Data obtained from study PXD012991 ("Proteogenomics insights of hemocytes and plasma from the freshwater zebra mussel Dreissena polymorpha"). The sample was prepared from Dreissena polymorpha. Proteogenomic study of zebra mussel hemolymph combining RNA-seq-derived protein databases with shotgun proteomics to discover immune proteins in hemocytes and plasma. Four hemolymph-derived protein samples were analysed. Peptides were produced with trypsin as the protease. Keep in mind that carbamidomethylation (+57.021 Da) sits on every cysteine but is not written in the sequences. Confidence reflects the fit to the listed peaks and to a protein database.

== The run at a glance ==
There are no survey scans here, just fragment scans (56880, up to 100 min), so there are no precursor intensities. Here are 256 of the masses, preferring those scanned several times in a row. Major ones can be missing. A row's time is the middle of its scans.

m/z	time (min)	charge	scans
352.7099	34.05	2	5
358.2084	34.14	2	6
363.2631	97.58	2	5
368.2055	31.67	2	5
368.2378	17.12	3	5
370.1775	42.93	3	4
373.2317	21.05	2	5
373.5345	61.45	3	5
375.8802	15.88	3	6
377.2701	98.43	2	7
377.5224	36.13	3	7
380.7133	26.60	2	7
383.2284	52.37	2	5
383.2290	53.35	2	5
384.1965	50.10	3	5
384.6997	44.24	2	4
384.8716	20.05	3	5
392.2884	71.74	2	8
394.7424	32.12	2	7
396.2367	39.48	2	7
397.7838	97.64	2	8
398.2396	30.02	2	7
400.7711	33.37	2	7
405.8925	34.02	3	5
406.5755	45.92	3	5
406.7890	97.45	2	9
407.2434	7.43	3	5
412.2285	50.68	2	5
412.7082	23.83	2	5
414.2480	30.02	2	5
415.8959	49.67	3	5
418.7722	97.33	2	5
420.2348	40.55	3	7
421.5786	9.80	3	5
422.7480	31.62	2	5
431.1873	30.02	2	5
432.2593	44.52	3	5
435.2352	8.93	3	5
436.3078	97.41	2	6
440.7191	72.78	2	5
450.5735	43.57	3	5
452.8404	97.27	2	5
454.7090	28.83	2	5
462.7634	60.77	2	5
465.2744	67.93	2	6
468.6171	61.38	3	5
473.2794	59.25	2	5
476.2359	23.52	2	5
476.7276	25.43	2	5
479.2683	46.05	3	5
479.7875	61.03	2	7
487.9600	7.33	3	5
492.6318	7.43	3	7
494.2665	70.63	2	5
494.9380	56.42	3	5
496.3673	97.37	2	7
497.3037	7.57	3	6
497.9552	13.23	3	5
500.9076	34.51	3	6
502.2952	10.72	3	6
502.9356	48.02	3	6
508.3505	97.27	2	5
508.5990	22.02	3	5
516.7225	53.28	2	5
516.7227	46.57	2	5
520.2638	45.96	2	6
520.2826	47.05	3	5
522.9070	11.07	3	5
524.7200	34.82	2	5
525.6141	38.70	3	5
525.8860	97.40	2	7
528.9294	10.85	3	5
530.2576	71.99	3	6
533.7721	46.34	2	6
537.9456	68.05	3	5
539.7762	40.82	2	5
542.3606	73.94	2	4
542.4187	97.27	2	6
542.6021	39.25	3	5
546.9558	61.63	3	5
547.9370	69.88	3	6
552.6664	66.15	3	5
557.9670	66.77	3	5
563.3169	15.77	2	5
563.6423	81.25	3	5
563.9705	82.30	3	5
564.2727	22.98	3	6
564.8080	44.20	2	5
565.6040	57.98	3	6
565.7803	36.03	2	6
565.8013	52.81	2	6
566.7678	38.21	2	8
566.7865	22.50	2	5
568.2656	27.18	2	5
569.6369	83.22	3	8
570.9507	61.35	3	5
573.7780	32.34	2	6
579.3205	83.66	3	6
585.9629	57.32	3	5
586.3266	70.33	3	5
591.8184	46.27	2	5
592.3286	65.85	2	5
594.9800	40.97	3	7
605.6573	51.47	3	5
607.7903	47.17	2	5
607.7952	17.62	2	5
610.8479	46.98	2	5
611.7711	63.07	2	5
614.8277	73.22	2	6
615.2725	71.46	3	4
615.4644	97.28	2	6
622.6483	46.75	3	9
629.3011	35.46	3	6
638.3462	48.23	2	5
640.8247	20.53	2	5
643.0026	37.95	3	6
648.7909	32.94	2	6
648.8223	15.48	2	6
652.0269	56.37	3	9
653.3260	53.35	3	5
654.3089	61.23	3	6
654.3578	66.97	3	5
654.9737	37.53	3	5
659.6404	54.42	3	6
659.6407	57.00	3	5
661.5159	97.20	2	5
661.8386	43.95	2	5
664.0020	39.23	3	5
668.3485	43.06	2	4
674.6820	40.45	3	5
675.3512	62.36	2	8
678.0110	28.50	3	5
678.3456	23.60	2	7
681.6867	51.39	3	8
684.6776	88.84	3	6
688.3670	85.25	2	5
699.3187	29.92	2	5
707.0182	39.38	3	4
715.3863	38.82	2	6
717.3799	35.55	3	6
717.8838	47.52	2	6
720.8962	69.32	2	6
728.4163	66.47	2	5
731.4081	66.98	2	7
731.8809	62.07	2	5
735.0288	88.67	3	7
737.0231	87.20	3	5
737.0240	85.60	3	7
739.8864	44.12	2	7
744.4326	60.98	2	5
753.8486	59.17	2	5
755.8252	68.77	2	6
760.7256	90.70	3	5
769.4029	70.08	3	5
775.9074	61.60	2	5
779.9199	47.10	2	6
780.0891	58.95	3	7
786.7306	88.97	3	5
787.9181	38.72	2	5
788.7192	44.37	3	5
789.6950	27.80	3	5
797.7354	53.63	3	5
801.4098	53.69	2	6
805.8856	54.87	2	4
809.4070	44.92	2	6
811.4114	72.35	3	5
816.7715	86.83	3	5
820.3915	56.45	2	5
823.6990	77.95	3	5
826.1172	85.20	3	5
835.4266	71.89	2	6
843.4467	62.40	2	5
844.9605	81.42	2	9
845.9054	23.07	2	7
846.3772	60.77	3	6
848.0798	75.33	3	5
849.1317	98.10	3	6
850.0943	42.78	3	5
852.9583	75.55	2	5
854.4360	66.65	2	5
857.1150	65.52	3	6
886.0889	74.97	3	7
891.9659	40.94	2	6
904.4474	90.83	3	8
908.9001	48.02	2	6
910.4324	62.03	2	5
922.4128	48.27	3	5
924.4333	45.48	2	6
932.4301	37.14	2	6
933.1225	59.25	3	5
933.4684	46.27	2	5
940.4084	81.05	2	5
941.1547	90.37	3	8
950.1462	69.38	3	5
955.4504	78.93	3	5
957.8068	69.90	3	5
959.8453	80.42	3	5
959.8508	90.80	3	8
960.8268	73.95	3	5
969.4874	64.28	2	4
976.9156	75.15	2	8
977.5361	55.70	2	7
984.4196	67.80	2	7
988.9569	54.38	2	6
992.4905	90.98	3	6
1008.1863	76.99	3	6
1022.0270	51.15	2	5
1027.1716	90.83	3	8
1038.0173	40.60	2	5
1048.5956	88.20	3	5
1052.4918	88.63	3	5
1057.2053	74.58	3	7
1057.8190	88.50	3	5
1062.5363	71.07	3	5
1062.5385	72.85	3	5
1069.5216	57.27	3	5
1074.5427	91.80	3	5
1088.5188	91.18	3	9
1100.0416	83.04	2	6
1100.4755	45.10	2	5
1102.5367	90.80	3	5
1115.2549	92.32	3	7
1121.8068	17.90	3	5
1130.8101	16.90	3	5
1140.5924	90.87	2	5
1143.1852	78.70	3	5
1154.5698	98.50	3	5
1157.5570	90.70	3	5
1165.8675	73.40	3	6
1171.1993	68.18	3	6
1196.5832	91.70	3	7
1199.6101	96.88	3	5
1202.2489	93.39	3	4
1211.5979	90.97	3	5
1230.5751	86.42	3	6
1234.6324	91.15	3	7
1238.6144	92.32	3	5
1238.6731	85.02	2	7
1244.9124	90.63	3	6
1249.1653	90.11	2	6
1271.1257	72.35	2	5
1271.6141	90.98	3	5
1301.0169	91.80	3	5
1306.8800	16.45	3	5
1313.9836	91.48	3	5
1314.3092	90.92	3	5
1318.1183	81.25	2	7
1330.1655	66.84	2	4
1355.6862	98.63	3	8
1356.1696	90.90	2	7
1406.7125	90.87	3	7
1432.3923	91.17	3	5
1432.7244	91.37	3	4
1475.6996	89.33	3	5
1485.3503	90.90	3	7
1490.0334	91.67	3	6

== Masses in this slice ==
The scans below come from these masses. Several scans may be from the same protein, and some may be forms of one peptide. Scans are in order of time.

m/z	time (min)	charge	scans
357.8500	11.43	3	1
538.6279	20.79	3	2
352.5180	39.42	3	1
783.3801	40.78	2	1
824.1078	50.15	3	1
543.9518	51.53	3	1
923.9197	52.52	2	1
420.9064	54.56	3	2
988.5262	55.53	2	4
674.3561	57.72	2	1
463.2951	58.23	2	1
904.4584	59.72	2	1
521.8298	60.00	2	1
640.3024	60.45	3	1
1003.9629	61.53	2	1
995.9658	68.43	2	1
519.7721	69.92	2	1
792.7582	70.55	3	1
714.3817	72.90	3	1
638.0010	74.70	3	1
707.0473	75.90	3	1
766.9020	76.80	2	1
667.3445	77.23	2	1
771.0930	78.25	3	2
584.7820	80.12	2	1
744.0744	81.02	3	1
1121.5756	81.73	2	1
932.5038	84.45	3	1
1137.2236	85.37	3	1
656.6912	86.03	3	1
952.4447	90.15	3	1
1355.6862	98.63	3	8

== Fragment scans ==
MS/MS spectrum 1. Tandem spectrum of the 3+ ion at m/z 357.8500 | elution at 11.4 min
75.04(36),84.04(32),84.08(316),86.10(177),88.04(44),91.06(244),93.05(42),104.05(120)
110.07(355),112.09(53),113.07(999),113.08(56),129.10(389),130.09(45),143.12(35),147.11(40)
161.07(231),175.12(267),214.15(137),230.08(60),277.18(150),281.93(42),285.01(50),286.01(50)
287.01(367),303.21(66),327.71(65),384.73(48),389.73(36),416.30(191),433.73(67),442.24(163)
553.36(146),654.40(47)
Assignment: GMDNTHLKR (0.99)
Assigned peaks:
110.07,imm H
84.08,imm K-NH3
175.12,y1
161.07,a2
416.30,y3
86.10,imm L/I
442.24,y7^2
277.18,y4^2
553.36,y4
104.05,imm M
433.73,y7-NH3^2
303.21,y2
327.71,y5^2
230.08,DN internal
112.09,imm R-NH3
384.73,y6^2
654.40,y5
88.04,imm D

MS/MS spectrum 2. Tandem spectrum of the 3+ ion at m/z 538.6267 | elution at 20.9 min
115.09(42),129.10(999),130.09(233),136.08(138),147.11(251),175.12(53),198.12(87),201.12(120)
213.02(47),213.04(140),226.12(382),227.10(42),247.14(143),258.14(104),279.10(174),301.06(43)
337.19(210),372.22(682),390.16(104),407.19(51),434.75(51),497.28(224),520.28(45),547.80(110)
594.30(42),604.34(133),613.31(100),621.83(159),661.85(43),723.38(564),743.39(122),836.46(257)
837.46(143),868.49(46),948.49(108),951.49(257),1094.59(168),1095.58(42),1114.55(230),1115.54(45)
Assignment: KYDLPEKRPDPQK (0.99)
Assigned peaks:
129.10,y1-H2O
372.22,y3
723.38,y6-NH3
226.12,PQ internal
147.11,y1
130.09,y1-NH3
497.28,KRPD internal
279.10,YD internal
1094.59,y9
621.83,b10^2
136.08,imm Y
604.34,y10^2
743.39,y12^2
547.80,y9^2
258.14,y2-NH3
390.16,b3-NH3
613.31,b10-NH3^2
198.12,PQ-CO internal
407.19,b3
434.75,y7^2
868.49,y7
520.28,b4
661.85,y11^2
227.10,PE internal

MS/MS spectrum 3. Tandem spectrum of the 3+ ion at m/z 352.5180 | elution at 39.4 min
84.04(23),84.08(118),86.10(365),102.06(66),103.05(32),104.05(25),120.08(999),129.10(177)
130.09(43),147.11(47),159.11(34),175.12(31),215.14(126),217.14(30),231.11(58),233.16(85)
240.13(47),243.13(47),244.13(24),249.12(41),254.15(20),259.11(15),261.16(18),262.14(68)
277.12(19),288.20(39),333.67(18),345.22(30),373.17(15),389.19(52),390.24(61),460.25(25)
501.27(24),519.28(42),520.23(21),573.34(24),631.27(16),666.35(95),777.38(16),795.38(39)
Assignment: FLEFEKDK (0.99)
Assigned peaks:
120.08,imm F
86.10,imm L/I
129.10,y1-H2O
215.14,LE-CO internal
84.08,imm K-NH3
666.35,y5
233.16,a2
262.14,y2
102.06,imm E
390.24,y3
389.19,b6-NH3^2
147.11,y1
243.13,LE internal
130.09,y1-NH3
519.28,y4
249.12,EF-CO internal
795.38,y6
501.27,y4-H2O
244.13,y2-H2O
84.04,imm E-H2O
277.12,EF internal
333.67,y5^2
261.16,b2
777.38,b6-NH3
373.17,EKD internal
259.11,EF-H2O internal

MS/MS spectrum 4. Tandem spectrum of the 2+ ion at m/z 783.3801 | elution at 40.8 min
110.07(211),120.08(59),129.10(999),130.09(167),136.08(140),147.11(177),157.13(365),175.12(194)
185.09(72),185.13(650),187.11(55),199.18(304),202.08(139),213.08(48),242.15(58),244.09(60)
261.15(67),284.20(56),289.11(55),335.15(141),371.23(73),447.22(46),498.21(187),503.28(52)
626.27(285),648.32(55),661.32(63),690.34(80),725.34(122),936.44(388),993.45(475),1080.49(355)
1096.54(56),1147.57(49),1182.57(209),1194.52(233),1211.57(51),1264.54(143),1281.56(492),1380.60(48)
Assignment: ALVSNSGPNVQYCR isolated at M+1 (0.99)
Assigned peaks:
185.13,b2
1281.56,y11
993.45,y8
936.44,y7
157.13,a2
1080.49,y9
626.27,y4
1194.52,y10
175.12,y1
498.21,y3
1264.54,y11-NH3
335.15,y2
136.08,imm Y
202.08,SN internal
725.34,y5
371.23,b4
284.20,b3
289.11,SNS internal
187.11,VS internal

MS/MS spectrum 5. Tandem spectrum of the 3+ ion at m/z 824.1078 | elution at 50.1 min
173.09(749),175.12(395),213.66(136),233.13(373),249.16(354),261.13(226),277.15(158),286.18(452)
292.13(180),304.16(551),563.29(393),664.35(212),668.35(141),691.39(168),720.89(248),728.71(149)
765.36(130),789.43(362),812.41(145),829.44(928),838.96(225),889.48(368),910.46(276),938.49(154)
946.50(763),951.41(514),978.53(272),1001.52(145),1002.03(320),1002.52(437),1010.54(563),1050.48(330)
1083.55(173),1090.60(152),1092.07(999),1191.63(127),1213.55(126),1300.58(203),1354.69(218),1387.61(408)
Assignment: TAIYQNTVHLGAVRDPTVVEER isolated at M+2 (0.99)
Assigned peaks:
1092.07,y19^2
829.44,y7
946.50,y17^2
173.09,b2
1010.54,y18^2
304.16,y2
286.18,b3
1002.52,y18-NH3^2 M+1
175.12,y1
889.48,y16^2
789.43,y14^2
249.16,IY-CO internal
1002.03,y18-NH3^2
720.89,y13^2
838.96,y15^2
664.35,y12^2
292.13,YQ internal
1083.55,y9-NH3
277.15,IY internal
812.41,y7-NH3
1001.52,y18-H2O^2

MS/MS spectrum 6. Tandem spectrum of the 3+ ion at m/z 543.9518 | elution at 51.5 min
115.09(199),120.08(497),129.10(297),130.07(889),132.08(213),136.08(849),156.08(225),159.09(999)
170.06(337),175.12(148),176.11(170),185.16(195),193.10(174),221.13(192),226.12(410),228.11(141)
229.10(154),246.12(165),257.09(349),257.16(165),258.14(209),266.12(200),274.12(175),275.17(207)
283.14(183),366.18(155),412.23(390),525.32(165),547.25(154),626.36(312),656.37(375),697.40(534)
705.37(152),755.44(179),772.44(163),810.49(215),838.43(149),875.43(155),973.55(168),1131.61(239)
Assignment: WSPQGTYLATLHQK (0.99)
Assigned peaks:
159.09,imm W
136.08,imm Y
697.40,y6
226.12,PQ internal
412.23,y3
626.36,y5
129.10,y1-H2O
1131.61,y10
810.49,y7
258.14,y2-NH3
275.17,y2
266.12,HQ internal
283.14,PQG internal
274.12,b2
973.55,y8
246.12,a2
525.32,y4
257.16,y2-H2O
547.25,PQGTY internal

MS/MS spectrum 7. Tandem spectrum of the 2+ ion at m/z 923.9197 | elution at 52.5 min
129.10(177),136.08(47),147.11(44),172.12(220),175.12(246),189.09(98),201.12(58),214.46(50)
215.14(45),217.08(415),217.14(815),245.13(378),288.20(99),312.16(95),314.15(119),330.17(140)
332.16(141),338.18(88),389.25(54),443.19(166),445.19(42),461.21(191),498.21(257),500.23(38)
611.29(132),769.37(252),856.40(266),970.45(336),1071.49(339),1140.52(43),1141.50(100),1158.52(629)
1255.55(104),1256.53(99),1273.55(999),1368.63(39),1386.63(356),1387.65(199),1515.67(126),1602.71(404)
Assignment: MISEIDSTNSGTICYR (0.99)
Assigned peaks:
1273.55,y11
217.14,a2
1158.52,y10
217.08,SE internal
1602.71,y14
245.13,b2
1386.63,y12
1071.49,y9
970.45,y8
856.40,y7
498.21,y3
769.37,y6
175.12,y1
461.21,b4
443.19,b4-H2O
332.16,b3
330.17,ISE internal
611.29,y4
1515.67,y13
314.15,b3-H2O
1255.55,y11-H2O
1141.50,y10-NH3
1256.53,y11-NH3
189.09,ST internal
312.16,ISE-H2O internal
338.18,y2
201.12,IS internal
136.08,imm Y
215.14,TI internal
1140.52,y10-H2O
445.19,SEID internal
1368.63,y12-H2O

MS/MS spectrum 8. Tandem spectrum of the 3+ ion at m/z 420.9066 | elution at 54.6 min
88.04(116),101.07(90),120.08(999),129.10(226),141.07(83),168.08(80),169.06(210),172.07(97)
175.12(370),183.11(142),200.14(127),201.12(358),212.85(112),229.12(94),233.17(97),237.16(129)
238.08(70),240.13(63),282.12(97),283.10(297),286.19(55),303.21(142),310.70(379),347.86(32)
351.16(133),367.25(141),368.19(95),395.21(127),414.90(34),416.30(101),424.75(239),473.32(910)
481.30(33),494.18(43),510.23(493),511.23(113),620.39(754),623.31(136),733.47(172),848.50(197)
Assignment: QGNIDLFGLKR (0.99)
Assigned peaks:
120.08,imm F
473.32,y4
620.39,y5
510.23,b5-H2O
310.70,y5^2
175.12,y1
201.12,ID-CO internal
283.10,b3-NH3
424.75,y7^2
169.06,b2-NH3
848.50,y7
733.47,y6
303.21,y2
623.31,b6-H2O
237.16,y4^2
200.14,y3-NH3^2
395.21,b4-H2O
88.04,imm D
416.30,y3
282.12,b3-H2O
172.07,GN internal
229.12,ID internal
101.07,a1
168.08,b2-H2O
286.19,y2-NH3
414.90,precursor-H2O^3
481.30,y8^2

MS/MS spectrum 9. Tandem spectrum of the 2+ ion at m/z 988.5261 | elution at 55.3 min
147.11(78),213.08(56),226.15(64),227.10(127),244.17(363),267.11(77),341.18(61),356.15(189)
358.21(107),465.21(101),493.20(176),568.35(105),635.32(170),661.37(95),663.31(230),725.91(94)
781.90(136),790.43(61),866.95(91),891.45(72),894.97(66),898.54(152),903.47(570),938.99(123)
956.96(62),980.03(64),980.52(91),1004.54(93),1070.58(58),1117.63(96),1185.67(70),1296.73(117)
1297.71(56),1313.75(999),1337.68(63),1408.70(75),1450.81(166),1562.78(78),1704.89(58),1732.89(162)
Assignment: LGTQCLSVQNRSLMQIK (0.50); else anything else (0.50)
Assigned peaks:
903.47,y15^2
244.17,a3
1117.63,y9
147.11,y1
894.97,y15-NH3^2
980.03,precursor-NH3^2
1704.89,y14

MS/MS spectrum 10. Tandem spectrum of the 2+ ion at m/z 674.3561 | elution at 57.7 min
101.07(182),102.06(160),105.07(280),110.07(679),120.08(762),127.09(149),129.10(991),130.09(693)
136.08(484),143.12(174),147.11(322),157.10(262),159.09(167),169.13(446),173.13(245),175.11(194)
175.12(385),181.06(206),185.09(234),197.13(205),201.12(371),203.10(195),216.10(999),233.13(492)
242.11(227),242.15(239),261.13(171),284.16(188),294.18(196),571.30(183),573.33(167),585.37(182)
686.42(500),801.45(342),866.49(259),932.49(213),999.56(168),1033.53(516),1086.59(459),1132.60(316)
Assignment: SQVTMDTPLSIR (0.90)
Assigned peaks:
216.10,b2
1033.53,y9
686.42,y6
175.12,y1
801.45,y7
1132.60,y10
932.49,y8
101.07,imm Q
585.37,y5

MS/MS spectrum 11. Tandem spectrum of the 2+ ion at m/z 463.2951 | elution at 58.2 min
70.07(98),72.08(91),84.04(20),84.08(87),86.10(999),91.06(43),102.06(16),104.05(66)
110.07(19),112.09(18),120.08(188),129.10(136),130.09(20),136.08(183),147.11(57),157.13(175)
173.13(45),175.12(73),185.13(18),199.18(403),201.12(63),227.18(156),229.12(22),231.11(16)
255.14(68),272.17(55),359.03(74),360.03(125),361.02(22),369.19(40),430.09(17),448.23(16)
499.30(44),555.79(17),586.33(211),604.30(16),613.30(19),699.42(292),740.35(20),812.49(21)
Assignment: LLLSINPR (0.99)
Assigned peaks:
86.10,imm L/I
199.18,a2
699.42,y6
586.33,y5
227.18,b2
70.07,imm P
175.12,y1
255.14,y2-NH3
201.12,LS internal
272.17,y2
173.13,LS-CO internal
499.30,y4
369.19,y3-NH3
812.49,y7
112.09,imm R-NH3

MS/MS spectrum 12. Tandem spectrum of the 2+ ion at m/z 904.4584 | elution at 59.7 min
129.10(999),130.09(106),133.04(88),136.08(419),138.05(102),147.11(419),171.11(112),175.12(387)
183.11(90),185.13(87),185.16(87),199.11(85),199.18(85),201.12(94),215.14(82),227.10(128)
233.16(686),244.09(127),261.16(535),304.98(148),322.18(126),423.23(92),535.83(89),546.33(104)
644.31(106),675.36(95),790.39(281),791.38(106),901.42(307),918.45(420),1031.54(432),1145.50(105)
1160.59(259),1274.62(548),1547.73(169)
Assignment: LFSSVNEIQDENTALK (0.99)
Assigned peaks:
129.10,y1-H2O
233.16,a2
1274.62,y11
261.16,b2
1031.54,y9
918.45,y8
147.11,y1
901.42,y8-NH3
790.39,y7
1160.59,y10
1547.73,y14
244.09,NE internal
130.09,y1-NH3
546.33,y5
675.36,y6
185.13,AL internal

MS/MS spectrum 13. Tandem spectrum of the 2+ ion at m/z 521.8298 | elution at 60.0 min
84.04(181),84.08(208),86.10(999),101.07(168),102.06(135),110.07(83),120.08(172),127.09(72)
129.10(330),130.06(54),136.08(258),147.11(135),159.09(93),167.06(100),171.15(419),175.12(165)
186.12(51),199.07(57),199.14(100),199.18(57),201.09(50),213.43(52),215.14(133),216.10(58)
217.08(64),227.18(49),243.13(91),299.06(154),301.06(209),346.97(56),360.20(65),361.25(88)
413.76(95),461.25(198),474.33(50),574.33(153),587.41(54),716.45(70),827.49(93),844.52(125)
Assignment: VVQELLTLK (0.99)
Assigned peaks:
86.10,imm L/I
171.15,a2
129.10,y1-H2O
84.08,imm K-NH3
84.04,imm E-H2O
101.07,imm Q
102.06,imm E
147.11,y1
844.52,y7
199.14,b2
413.76,y7-H2O^2
827.49,y7-NH3
361.25,y3
716.45,y6
587.41,y5
474.33,y4

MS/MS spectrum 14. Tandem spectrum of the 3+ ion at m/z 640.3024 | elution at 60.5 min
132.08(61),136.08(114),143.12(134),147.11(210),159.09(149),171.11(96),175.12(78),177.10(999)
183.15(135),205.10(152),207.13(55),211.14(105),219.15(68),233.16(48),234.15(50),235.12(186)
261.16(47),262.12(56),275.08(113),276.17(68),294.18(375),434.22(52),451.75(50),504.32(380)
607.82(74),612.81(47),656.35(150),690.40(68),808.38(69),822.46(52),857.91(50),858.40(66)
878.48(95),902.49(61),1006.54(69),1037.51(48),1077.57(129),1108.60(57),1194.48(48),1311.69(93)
Assignment: GFNCEPHAQSTWPIFK (0.99)
Assigned peaks:
177.10,a2
504.32,y4
294.18,y2
147.11,y1
235.12,PH internal
205.10,b2
656.35,y11^2
159.09,imm W
183.15,PI-CO internal
1077.57,y9
275.08,NC internal
211.14,PI internal
878.48,y7
1311.69,y11
607.82,y10^2
1006.54,y8
276.17,y2-H2O
690.40,y5
262.12,FN internal
207.13,PH-CO internal
434.22,PHAQ internal
857.91,y14^2
233.16,IF-CO internal
261.16,IF internal

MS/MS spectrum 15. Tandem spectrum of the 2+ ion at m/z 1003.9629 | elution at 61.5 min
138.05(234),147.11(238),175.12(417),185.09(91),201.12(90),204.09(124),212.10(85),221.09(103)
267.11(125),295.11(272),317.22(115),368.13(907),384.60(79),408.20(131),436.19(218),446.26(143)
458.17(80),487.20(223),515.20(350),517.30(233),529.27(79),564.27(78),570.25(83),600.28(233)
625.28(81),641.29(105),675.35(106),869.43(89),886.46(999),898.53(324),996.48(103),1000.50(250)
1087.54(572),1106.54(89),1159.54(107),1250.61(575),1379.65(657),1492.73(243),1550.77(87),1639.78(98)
Assignment: GYM[+15.9949]FIEYSNPNSAAEAVK (0.99)
Assigned peaks:
886.46,y9
368.13,b3
1379.65,y13
1250.61,y12
1087.54,y11
515.20,b4
295.11,M[+15.9949]F internal
1000.50,y10
1492.73,y14
147.11,y1
517.30,y5
487.20,a4
446.26,y4
408.20,M[+15.9949]FI internal
267.11,M[+15.9949]F-CO internal
317.22,y3
675.35,y7
221.09,b2
1639.78,y15
869.43,y9-NH3
212.10,NP internal
570.25,PNSAAE internal
458.17,YM[+15.9949]F internal

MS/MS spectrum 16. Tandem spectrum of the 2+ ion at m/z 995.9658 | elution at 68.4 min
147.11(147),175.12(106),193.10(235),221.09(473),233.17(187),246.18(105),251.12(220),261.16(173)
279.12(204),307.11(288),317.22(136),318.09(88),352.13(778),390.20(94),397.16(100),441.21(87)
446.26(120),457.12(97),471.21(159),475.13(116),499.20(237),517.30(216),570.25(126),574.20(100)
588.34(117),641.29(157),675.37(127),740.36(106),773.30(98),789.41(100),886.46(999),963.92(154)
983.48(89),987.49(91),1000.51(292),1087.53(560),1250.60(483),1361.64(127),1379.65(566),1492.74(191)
Against scan 15, this peptide measures about 15.99 Da lighter. Shared peaks include that scan's y5, y7, y9, y10, y11, y12, y13 and y14. Shifted by that mass: that scan's b3 to 352.13, b4 to 499.20.
Assignment: GYMFIEYSNPNSAAEAVK (0.99)
Assigned peaks:
886.46,y9
352.13,b3
1379.65,y13
1087.53,y11
1250.60,y12
221.09,b2
1000.51,y10
499.20,b4
193.10,a2
251.12,MF-CO internal
517.30,y5
279.12,MF internal
1492.74,y14
233.17,FI-CO internal
261.16,FI internal
471.21,a4
147.11,y1
317.22,y3
1361.64,y13-H2O
675.37,y7
570.25,PNSAAE internal
446.26,y4
588.34,y6
246.18,y2
789.41,y8
390.20,FIE internal
983.48,y10-NH3
441.21,PNSAA internal

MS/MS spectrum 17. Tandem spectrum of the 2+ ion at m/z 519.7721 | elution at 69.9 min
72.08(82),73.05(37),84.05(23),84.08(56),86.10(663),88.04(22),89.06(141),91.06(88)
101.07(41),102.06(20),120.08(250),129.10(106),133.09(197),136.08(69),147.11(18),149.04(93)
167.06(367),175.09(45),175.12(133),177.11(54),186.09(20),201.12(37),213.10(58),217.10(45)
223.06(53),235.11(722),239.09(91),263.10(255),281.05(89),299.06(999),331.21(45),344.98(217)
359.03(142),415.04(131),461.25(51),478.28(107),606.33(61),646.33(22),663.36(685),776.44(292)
Assignment: DFIGQFGVR (0.99)
Assigned peaks:
235.11,a2
663.36,y6
86.10,imm L/I
776.44,y7
263.10,b2
120.08,imm F
175.12,y1
478.28,y4
72.08,imm V
606.33,y5
461.25,y4-NH3
331.21,y3
101.07,imm Q
84.05,imm Q-NH3
646.33,y6-NH3
88.04,a1
186.09,GQ internal

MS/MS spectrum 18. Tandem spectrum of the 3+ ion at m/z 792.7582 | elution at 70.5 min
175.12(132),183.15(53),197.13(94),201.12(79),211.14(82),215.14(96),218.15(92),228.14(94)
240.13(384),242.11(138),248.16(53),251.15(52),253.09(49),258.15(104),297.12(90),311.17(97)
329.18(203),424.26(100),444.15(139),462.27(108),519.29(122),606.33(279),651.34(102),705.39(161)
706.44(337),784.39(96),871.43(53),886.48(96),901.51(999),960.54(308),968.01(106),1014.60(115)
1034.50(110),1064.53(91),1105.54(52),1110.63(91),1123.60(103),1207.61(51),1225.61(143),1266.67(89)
Assignment: EKALYYGATLDHLPVVSGPFAK (0.99)
Assigned peaks:
901.51,y9
240.13,b2-H2O
606.33,y6
329.18,b3
705.39,y7
1225.61,b11
242.11,SGP internal
519.29,y5
1014.60,y10
462.27,y4
968.01,y18^2
258.15,b2
424.26,b4-H2O
311.17,b3-H2O
886.48,y17^2
215.14,TL internal
197.13,PV internal
218.15,y2
211.14,LP internal
201.12,y2-NH3
183.15,LP-CO internal
251.15,HL internal
1207.61,b11-H2O
253.09,DH internal

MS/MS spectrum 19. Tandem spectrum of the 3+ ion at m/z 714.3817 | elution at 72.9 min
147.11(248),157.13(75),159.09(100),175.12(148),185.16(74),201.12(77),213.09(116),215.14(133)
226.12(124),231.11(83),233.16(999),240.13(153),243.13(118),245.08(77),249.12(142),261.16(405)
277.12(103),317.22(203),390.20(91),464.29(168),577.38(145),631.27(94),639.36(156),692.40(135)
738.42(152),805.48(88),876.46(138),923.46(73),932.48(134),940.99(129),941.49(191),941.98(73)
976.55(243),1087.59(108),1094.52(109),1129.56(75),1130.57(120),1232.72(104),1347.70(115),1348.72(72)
Against scan 3, the neutral mass is about 1085.59 Da heavier. Shared peaks include scan 3's b2 and y1. Shifted by that mass, divided by the ion's charge: scan 3's y2 to 1347.70 (y12 here), y5^2 to 876.46 (y15^2 here).
Assignment: FLEFEKDKQGNIDLFGLK (0.99)
Assigned peaks:
233.16,a2
261.16,b2
147.11,y1
976.55,y9
317.22,y3
941.49,y16^2 M+1
464.29,y4
738.42,y13^2
577.38,y5
249.12,EF-CO internal
876.46,y15^2
692.40,y6
932.48,b16-H2O^2
215.14,LE-CO internal
940.99,y16^2
243.13,LE internal
1347.70,y12
1087.59,y10-NH3
1232.72,y11
277.12,EF internal
390.20,b3
805.48,y7

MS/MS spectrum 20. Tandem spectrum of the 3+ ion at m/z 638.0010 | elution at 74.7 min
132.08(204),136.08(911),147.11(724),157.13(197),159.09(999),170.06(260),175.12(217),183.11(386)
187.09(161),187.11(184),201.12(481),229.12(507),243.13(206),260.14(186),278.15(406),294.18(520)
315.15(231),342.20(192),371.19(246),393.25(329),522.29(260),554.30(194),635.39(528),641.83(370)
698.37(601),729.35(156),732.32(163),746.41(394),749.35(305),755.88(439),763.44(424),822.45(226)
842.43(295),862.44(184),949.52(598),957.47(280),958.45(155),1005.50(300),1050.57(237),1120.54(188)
Assignment: YKDVENLTWQLEVFK (0.99)
Assigned peaks:
159.09,imm W
136.08,imm Y
147.11,y1
949.52,y7
635.39,y5
294.18,y2
229.12,VE internal
201.12,VE-CO internal
763.44,y6
746.41,y6-NH3
393.25,y3
749.35,b6
522.29,y4
371.19,QLE internal
1050.57,y8
315.15,WQ internal
243.13,LE internal
342.20,LEV internal
862.44,b7
732.32,b6-NH3

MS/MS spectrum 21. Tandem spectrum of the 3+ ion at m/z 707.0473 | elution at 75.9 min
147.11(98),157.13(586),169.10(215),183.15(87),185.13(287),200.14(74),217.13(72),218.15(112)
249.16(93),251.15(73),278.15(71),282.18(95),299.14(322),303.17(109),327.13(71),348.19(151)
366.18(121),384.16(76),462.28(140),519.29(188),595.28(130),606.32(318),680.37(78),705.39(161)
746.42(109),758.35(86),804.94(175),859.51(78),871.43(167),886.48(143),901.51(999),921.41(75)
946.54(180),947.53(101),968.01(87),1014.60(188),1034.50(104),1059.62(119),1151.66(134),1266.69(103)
Against scan 18, the neutral mass is about 257.13 Da lighter. The peaks in common include that scan's y4, y5, y6, y7, y9, y10, y17^2 and y18^2.
Assignment: ALYYGATLDHLPVVSGPFAK (0.99)
Assigned peaks:
901.51,y9
157.13,a2
299.14,YY-CO internal
606.32,y6
185.13,b2
519.29,y5
1014.60,y10
804.94,y16^2
705.39,y7
348.19,b3
886.48,y17^2
462.28,y4
1151.66,y11
366.18,LDH internal
218.15,y2
1266.69,y12
147.11,y1
968.01,y18^2
384.16,YYG internal
200.14,y2-H2O
251.15,HL internal
327.13,YY internal
Likely interfering peptide: LAPALSLGNVVVMK/2 at m/z 706.42, with y2 278.15, b3 282.18, y7 746.42, y8 859.51, y9 946.54, y10 1059.62

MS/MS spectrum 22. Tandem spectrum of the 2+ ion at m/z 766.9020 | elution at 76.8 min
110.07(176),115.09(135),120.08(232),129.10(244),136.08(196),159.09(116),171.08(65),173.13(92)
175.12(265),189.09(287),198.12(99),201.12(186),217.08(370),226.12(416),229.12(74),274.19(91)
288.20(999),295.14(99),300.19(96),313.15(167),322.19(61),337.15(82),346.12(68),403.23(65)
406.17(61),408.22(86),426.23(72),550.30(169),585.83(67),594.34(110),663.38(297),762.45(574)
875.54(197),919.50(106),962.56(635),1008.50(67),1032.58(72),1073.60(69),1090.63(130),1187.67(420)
Assignment: SEEPQSIVIFDIR (0.99)
Assigned peaks:
288.20,y2
962.56,y8
762.45,y6
1187.67,y10
226.12,PQ internal
217.08,b2
663.38,y5
189.09,a2
175.12,y1
120.08,imm F
875.54,y7
201.12,SI internal
550.30,y4
313.15,PQS internal
1090.63,y9
594.34,y10^2
198.12,PQ-CO internal
295.14,PQS-H2O internal
300.19,SIV internal
173.13,SI-CO internal
229.12,DI internal
426.23,PQSI internal
1073.60,y9-NH3
346.12,b3
585.83,y10-NH3^2
403.23,y3

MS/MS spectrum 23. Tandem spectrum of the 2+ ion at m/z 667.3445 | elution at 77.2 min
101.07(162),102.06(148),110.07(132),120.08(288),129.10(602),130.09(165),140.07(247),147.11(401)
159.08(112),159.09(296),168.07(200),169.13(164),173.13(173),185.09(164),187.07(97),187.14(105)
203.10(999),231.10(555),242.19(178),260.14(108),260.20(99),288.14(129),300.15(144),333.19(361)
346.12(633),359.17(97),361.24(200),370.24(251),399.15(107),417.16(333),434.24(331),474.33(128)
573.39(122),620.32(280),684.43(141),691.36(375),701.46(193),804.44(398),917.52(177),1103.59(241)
Assignment: TEDAIIAWTWK (0.99)
Assigned peaks:
203.10,a2
346.12,b3
129.10,y1-H2O
231.10,b2
147.11,y1
804.44,y6
691.36,y5
333.19,y2
417.16,b4
434.24,y3
159.09,imm W
620.32,y4
1103.59,y9
917.52,y7
130.09,y1-NH3
102.06,imm E
300.15,DAI internal
288.14,WT internal
159.08,DA-CO internal
260.14,WT-CO internal
399.15,b4-H2O
359.17,AWT internal
187.07,DA internal

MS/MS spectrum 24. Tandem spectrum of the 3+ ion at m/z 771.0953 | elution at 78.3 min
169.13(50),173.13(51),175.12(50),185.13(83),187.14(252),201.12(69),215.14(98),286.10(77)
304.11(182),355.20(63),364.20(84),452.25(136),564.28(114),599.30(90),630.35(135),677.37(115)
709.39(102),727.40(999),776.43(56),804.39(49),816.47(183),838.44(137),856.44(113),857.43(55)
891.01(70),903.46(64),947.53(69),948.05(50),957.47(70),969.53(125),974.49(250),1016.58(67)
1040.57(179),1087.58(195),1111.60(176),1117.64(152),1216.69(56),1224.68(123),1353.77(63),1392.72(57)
Assignment: TSDLLSVLQHVTSLPYRPGVK isolated at M+1 (0.85); else anything else (0.15)
Assigned peaks:
816.47,y7
304.11,b3
1117.64,y10
677.37,y12^2
599.30,b6-H2O
286.10,b3-H2O
891.01,y16^2
947.53,y17^2
1016.58,y9
1353.77,y12
1216.69,y11

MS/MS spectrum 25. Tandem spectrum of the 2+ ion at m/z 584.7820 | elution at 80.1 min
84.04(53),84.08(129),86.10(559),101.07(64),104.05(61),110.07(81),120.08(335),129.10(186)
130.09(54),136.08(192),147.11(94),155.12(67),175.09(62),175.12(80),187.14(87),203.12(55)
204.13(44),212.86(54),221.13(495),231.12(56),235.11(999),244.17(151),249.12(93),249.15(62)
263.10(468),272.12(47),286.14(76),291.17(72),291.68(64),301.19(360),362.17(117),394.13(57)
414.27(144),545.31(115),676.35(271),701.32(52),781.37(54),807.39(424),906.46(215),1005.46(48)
Assignment: DFVMMMIGPK (0.99)
Assigned peaks:
235.11,a2
86.10,imm L/I
263.10,b2
807.39,y7
301.19,y3
120.08,imm F
676.35,y6
906.46,y8
129.10,y1-H2O
244.17,y2
414.27,y4
84.08,imm K-NH3
545.31,y5
147.11,y1
104.05,imm M
394.13,MMM internal
231.12,VM internal
203.12,VM-CO internal
130.09,y1-NH3

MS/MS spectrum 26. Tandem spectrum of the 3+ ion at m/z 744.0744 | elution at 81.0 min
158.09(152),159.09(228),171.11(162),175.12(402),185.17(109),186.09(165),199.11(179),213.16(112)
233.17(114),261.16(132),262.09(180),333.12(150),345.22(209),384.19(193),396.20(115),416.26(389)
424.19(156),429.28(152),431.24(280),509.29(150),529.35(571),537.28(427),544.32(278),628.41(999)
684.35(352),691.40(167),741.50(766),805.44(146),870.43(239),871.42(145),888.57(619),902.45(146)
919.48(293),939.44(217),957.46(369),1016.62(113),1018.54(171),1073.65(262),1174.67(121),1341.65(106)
Assignment: TANHLFWSPTGQFIVLAGLR isolated at M+2 (0.99)
Assigned peaks:
628.41,y6
741.50,y7
888.57,y8
529.35,y5
537.28,b5
175.12,y1
416.26,y4
957.46,b8
684.35,b6
1073.65,y10
870.43,b7
159.09,imm W
345.22,y3
384.19,PTGQ internal
199.11,PT internal
1018.54,b19-H2O^2
186.09,AN internal
171.11,GL internal
424.19,b4
158.09,y1-NH3
509.29,a5
261.16,LF internal
396.20,a4
233.17,LF-CO internal
1016.62,y9
213.16,IV internal
185.17,IV-CO internal

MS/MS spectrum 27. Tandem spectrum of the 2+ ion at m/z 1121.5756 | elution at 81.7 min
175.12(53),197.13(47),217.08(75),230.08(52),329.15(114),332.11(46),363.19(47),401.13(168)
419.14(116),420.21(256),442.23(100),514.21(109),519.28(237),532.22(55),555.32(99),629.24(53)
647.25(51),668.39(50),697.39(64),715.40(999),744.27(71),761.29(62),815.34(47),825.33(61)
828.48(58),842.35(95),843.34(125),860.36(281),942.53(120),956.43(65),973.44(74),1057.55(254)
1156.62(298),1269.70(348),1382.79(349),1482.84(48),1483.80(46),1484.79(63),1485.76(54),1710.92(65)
Assignment: DTDSIDNVIIVDNIPVVGSEK (0.99)
Assigned peaks:
715.40,y7
1382.79,y13
1269.70,y12
1156.62,y11
860.36,b8
420.21,y4
1057.55,y10
519.28,y5
401.13,b4-H2O
843.34,b8-NH3
942.53,y9
419.14,b4
329.15,DNV internal
514.21,b5-H2O
442.23,IDNV internal
842.35,b8-H2O
217.08,b2
973.44,b9
744.27,b7-NH3
1710.92,y16
956.43,b9-NH3
697.39,y7-H2O
761.29,b7
828.48,y8
532.22,b5
629.24,b6-H2O
230.08,DN internal
647.25,b6
197.13,PV internal
363.19,y3
332.11,b3

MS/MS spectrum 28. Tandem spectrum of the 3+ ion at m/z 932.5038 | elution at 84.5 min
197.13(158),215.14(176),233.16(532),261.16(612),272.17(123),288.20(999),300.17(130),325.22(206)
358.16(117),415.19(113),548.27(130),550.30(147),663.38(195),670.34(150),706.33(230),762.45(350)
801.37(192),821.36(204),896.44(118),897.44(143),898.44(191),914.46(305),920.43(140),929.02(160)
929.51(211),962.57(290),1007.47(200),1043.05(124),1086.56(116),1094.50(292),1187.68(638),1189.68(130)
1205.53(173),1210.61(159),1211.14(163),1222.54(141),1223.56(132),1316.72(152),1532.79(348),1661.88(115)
Assignment: FLITFSPMPVKSEEPQSIVIFDIR isolated at M+2 (0.99)
Assigned peaks:
288.20,y2
1187.68,y10
261.16,b2
233.16,a2
762.45,y6
1532.79,y13
962.57,y8
325.22,PVK internal
663.38,y5
215.14,IT internal
929.02,y16^2
1210.61,y21^2
197.13,PV internal
1316.72,y11
670.34,PVKSEE internal
550.30,y4
1043.05,y18^2
1086.56,y19^2

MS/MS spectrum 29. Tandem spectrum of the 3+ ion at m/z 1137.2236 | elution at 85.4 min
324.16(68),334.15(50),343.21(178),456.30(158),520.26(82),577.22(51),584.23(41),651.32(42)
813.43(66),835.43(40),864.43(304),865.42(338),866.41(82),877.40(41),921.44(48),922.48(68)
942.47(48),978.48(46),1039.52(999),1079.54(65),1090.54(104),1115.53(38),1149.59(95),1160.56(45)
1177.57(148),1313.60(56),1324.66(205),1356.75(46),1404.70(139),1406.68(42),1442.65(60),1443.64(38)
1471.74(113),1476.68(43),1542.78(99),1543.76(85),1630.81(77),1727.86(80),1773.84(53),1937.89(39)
Assignment: IDGIRDFSWSPSDNYLAFWVPEQNDIPAR isolated at M+1 (0.90)
Assigned peaks:
1039.52,y9
1324.66,y11
343.21,y3
456.30,y4
1177.57,b10
1471.74,y12
1090.54,b9
1542.78,y13
520.26,y9^2
813.43,y7
334.15,FW internal
942.47,y8
1476.68,b13
877.40,b15^2
584.23,PEQND internal

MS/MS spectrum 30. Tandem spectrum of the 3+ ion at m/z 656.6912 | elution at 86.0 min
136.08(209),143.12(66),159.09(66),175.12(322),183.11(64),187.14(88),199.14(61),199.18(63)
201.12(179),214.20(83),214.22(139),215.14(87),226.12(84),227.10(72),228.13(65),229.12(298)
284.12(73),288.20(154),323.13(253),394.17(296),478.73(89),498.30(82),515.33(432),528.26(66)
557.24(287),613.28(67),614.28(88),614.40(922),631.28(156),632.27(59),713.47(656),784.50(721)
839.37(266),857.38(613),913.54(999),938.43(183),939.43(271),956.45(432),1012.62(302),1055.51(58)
Assignment: QPNAYGPEVVEAVVNIIR (0.99)
Assigned peaks:
913.54,y8
614.40,y5
784.50,y7
713.47,y6
857.38,b8
956.45,b9
515.33,y4
175.12,y1
1012.62,y9
229.12,EV internal
394.17,b4-NH3
557.24,b5-NH3
839.37,b8-H2O
323.13,b3-NH3
136.08,imm Y
938.43,b9-H2O
201.12,EV-CO internal
631.28,b6
288.20,y2
226.12,b2
498.30,y4-NH3
284.12,GPE internal
227.10,PE internal
613.28,b6-H2O
228.13,NI internal
199.14,VV internal
1055.51,b10

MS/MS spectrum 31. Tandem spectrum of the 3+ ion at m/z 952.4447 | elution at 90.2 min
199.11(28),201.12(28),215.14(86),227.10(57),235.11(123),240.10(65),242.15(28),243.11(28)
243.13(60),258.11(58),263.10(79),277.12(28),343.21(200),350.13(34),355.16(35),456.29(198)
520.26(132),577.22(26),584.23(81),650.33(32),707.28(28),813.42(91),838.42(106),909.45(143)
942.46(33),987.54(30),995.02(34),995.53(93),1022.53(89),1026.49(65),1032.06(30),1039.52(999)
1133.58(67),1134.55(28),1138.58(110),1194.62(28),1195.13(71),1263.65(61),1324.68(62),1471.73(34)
Assignment: DFSWSPSDNYLAFWVPEQNDIPAR isolated at M+1 (0.85); else anything else (0.15)
Assigned peaks:
1039.52,y9
343.21,y3
456.29,y4
520.26,y9^2
235.11,a2
1138.58,y10
813.42,y7
584.23,PEQND internal
263.10,b2
240.10,EQ-H2O internal
1324.68,y11
258.11,EQ internal
227.10,PE internal
355.16,PEQ internal
1471.73,y12
350.13,b3
942.46,y8
199.11,PE-CO internal
243.11,QN internal
577.22,PSDNY internal

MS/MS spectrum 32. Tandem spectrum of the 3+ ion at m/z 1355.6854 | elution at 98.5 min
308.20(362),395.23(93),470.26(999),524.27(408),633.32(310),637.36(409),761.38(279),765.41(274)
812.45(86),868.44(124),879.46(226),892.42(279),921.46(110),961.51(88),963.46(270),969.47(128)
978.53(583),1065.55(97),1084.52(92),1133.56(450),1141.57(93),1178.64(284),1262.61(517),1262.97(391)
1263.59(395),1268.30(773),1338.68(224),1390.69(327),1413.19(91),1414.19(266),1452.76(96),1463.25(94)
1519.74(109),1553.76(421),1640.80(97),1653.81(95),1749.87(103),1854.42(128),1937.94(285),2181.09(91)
Assignment: no peptide assigned

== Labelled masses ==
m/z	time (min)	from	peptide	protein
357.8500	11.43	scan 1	GMDNTHLKR	Electron transfer flavoprotein-ubiquinone oxidoreductase (A0A9D4KPP5)
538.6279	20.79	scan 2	KYDLPEKRPDPQK	EF-hand domain-containing protein (A0A9D4CHF6)
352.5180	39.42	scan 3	FLEFEKDK	EF-hand domain-containing protein (A0A9D4CHF6)
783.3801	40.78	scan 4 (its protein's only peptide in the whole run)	ALVSNSGPNVQYCR isolated at M+1	Nuclear pore complex protein Nup205 (A0A9D4D6I7) (rests on one peptide)
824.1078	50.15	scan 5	TAIYQNTVHLGAVRDPTVVEER isolated at M+2	Eukaryotic translation initiation factor 3 subunit B (A0A9D4M701)
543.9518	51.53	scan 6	WSPQGTYLATLHQK	Eukaryotic translation initiation factor 3 subunit B (A0A9D4M701)
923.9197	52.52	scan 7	MISEIDSTNSGTICYR	EF-hand domain-containing protein (A0A9D4CHF6)
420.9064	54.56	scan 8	QGNIDLFGLKR	EF-hand domain-containing protein (A0A9D4CHF6)
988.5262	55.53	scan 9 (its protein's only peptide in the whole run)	LGTQCLSVQNRSLMQIK (only a guess)	Uncharacterized protein (A0A9D4HG99), if the peptide is right (rests on one peptide)
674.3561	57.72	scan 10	SQVTMDTPLSIR	G-protein coupled receptors family 1 profile domain-containing protein (A0A9D4DLZ0)
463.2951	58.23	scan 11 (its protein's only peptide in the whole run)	LLLSINPR	Nuclear pore complex protein Nup205 (A0A9D4D6I7) (rests on one peptide)
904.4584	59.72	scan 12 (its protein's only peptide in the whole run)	LFSSVNEIQDENTALK	Uncharacterized protein (A0A9D4DIW3) (rests on one peptide)
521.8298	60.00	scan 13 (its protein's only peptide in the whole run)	VVQELLTLK	UBA domain-containing protein (A0A9D4I5T3) (rests on one peptide)
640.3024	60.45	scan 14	GFNCEPHAQSTWPIFK	Eukaryotic translation initiation factor 3 subunit B (A0A9D4M701)
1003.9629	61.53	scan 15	GYM[+15.9949]FIEYSNPNSAAEAVK	Eukaryotic translation initiation factor 3 subunit B (A0A9D4M701)
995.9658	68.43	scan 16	GYMFIEYSNPNSAAEAVK	Eukaryotic translation initiation factor 3 subunit B (A0A9D4M701)
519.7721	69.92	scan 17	DFIGQFGVR	VWFD domain-containing protein (A0A9D4H8U5)
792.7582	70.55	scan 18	EKALYYGATLDHLPVVSGPFAK	Deltamethrin resistance protein prag01 domain-containing protein (A0A9D4KII3)
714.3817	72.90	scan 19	FLEFEKDKQGNIDLFGLK	EF-hand domain-containing protein (A0A9D4CHF6)
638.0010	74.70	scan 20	YKDVENLTWQLEVFK	EF-hand domain-containing protein (A0A9D4CHF6)
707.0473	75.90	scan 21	ALYYGATLDHLPVVSGPFAK	Deltamethrin resistance protein prag01 domain-containing protein (A0A9D4KII3)
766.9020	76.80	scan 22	SEEPQSIVIFDIR	Eukaryotic translation initiation factor 3 subunit B (A0A9D4M701)
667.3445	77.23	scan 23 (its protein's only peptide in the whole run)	TEDAIIAWTWK	Uncharacterized protein (A0A9D4M745) (rests on one peptide)
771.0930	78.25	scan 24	TSDLLSVLQHVTSLPYRPGVK isolated at M+1	VWFD domain-containing protein (A0A9D4H8U5)
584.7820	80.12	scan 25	DFVMMMIGPK	EF-hand domain-containing protein (A0A9D4CHF6)
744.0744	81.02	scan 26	TANHLFWSPTGQFIVLAGLR isolated at M+2	Eukaryotic translation initiation factor 3 subunit B (A0A9D4M701)
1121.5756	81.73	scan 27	DTDSIDNVIIVDNIPVVGSEK	Eukaryotic translation initiation factor 3 subunit B (A0A9D4M701)
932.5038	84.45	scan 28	FLITFSPMPVKSEEPQSIVIFDIR isolated at M+2	Eukaryotic translation initiation factor 3 subunit B (A0A9D4M701)
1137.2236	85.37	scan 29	IDGIRDFSWSPSDNYLAFWVPEQNDIPAR isolated at M+1	Eukaryotic translation initiation factor 3 subunit B (A0A9D4M701)
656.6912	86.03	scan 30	QPNAYGPEVVEAVVNIIR	Uncharacterized protein (A0A9D4ERL0)
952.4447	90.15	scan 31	DFSWSPSDNYLAFWVPEQNDIPAR isolated at M+1	Eukaryotic translation initiation factor 3 subunit B (A0A9D4M701)
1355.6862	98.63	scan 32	unknown	-

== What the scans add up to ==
- Scans 2, 3, 7, 8, 19, 20 and 25: 7 peptides of EF-hand domain-containing protein (DPMN_051188, A0A9D4CHF6). These scans cover residues 31-43, 68-82, 85-103 and 120-145 of its 178 residues.
- Scans 4 and 11: 2 peptides of Nuclear pore complex protein Nup205 (DPMN_046259, A0A9D4D6I7). These scans cover residues 482-489 and 1384-1397 of its 1644 residues.
- Scans 5, 6, 14, 15, 16, 22, 26, 27, 28, 29 and 31: 10 peptides of Eukaryotic translation initiation factor 3 subunit B (DPMN_035275, A0A9D4M701). These scans cover residues 60-80, 113-130, 198-219, 229-242, 274-297, 304-319, 353-381 and 509-528 of its 713 residues.
- Scans 17 and 24: 2 peptides of VWFD domain-containing protein (DPMN_105036, A0A9D4H8U5). These scans cover residues 1711-1731 and 1840-1848 of its 1910 residues.
- Scans 18 and 21: 2 peptides of Deltamethrin resistance protein prag01 domain-containing protein (DPMN_114057, A0A9D4KII3). These scans cover residues 53-74 of its 145 residues.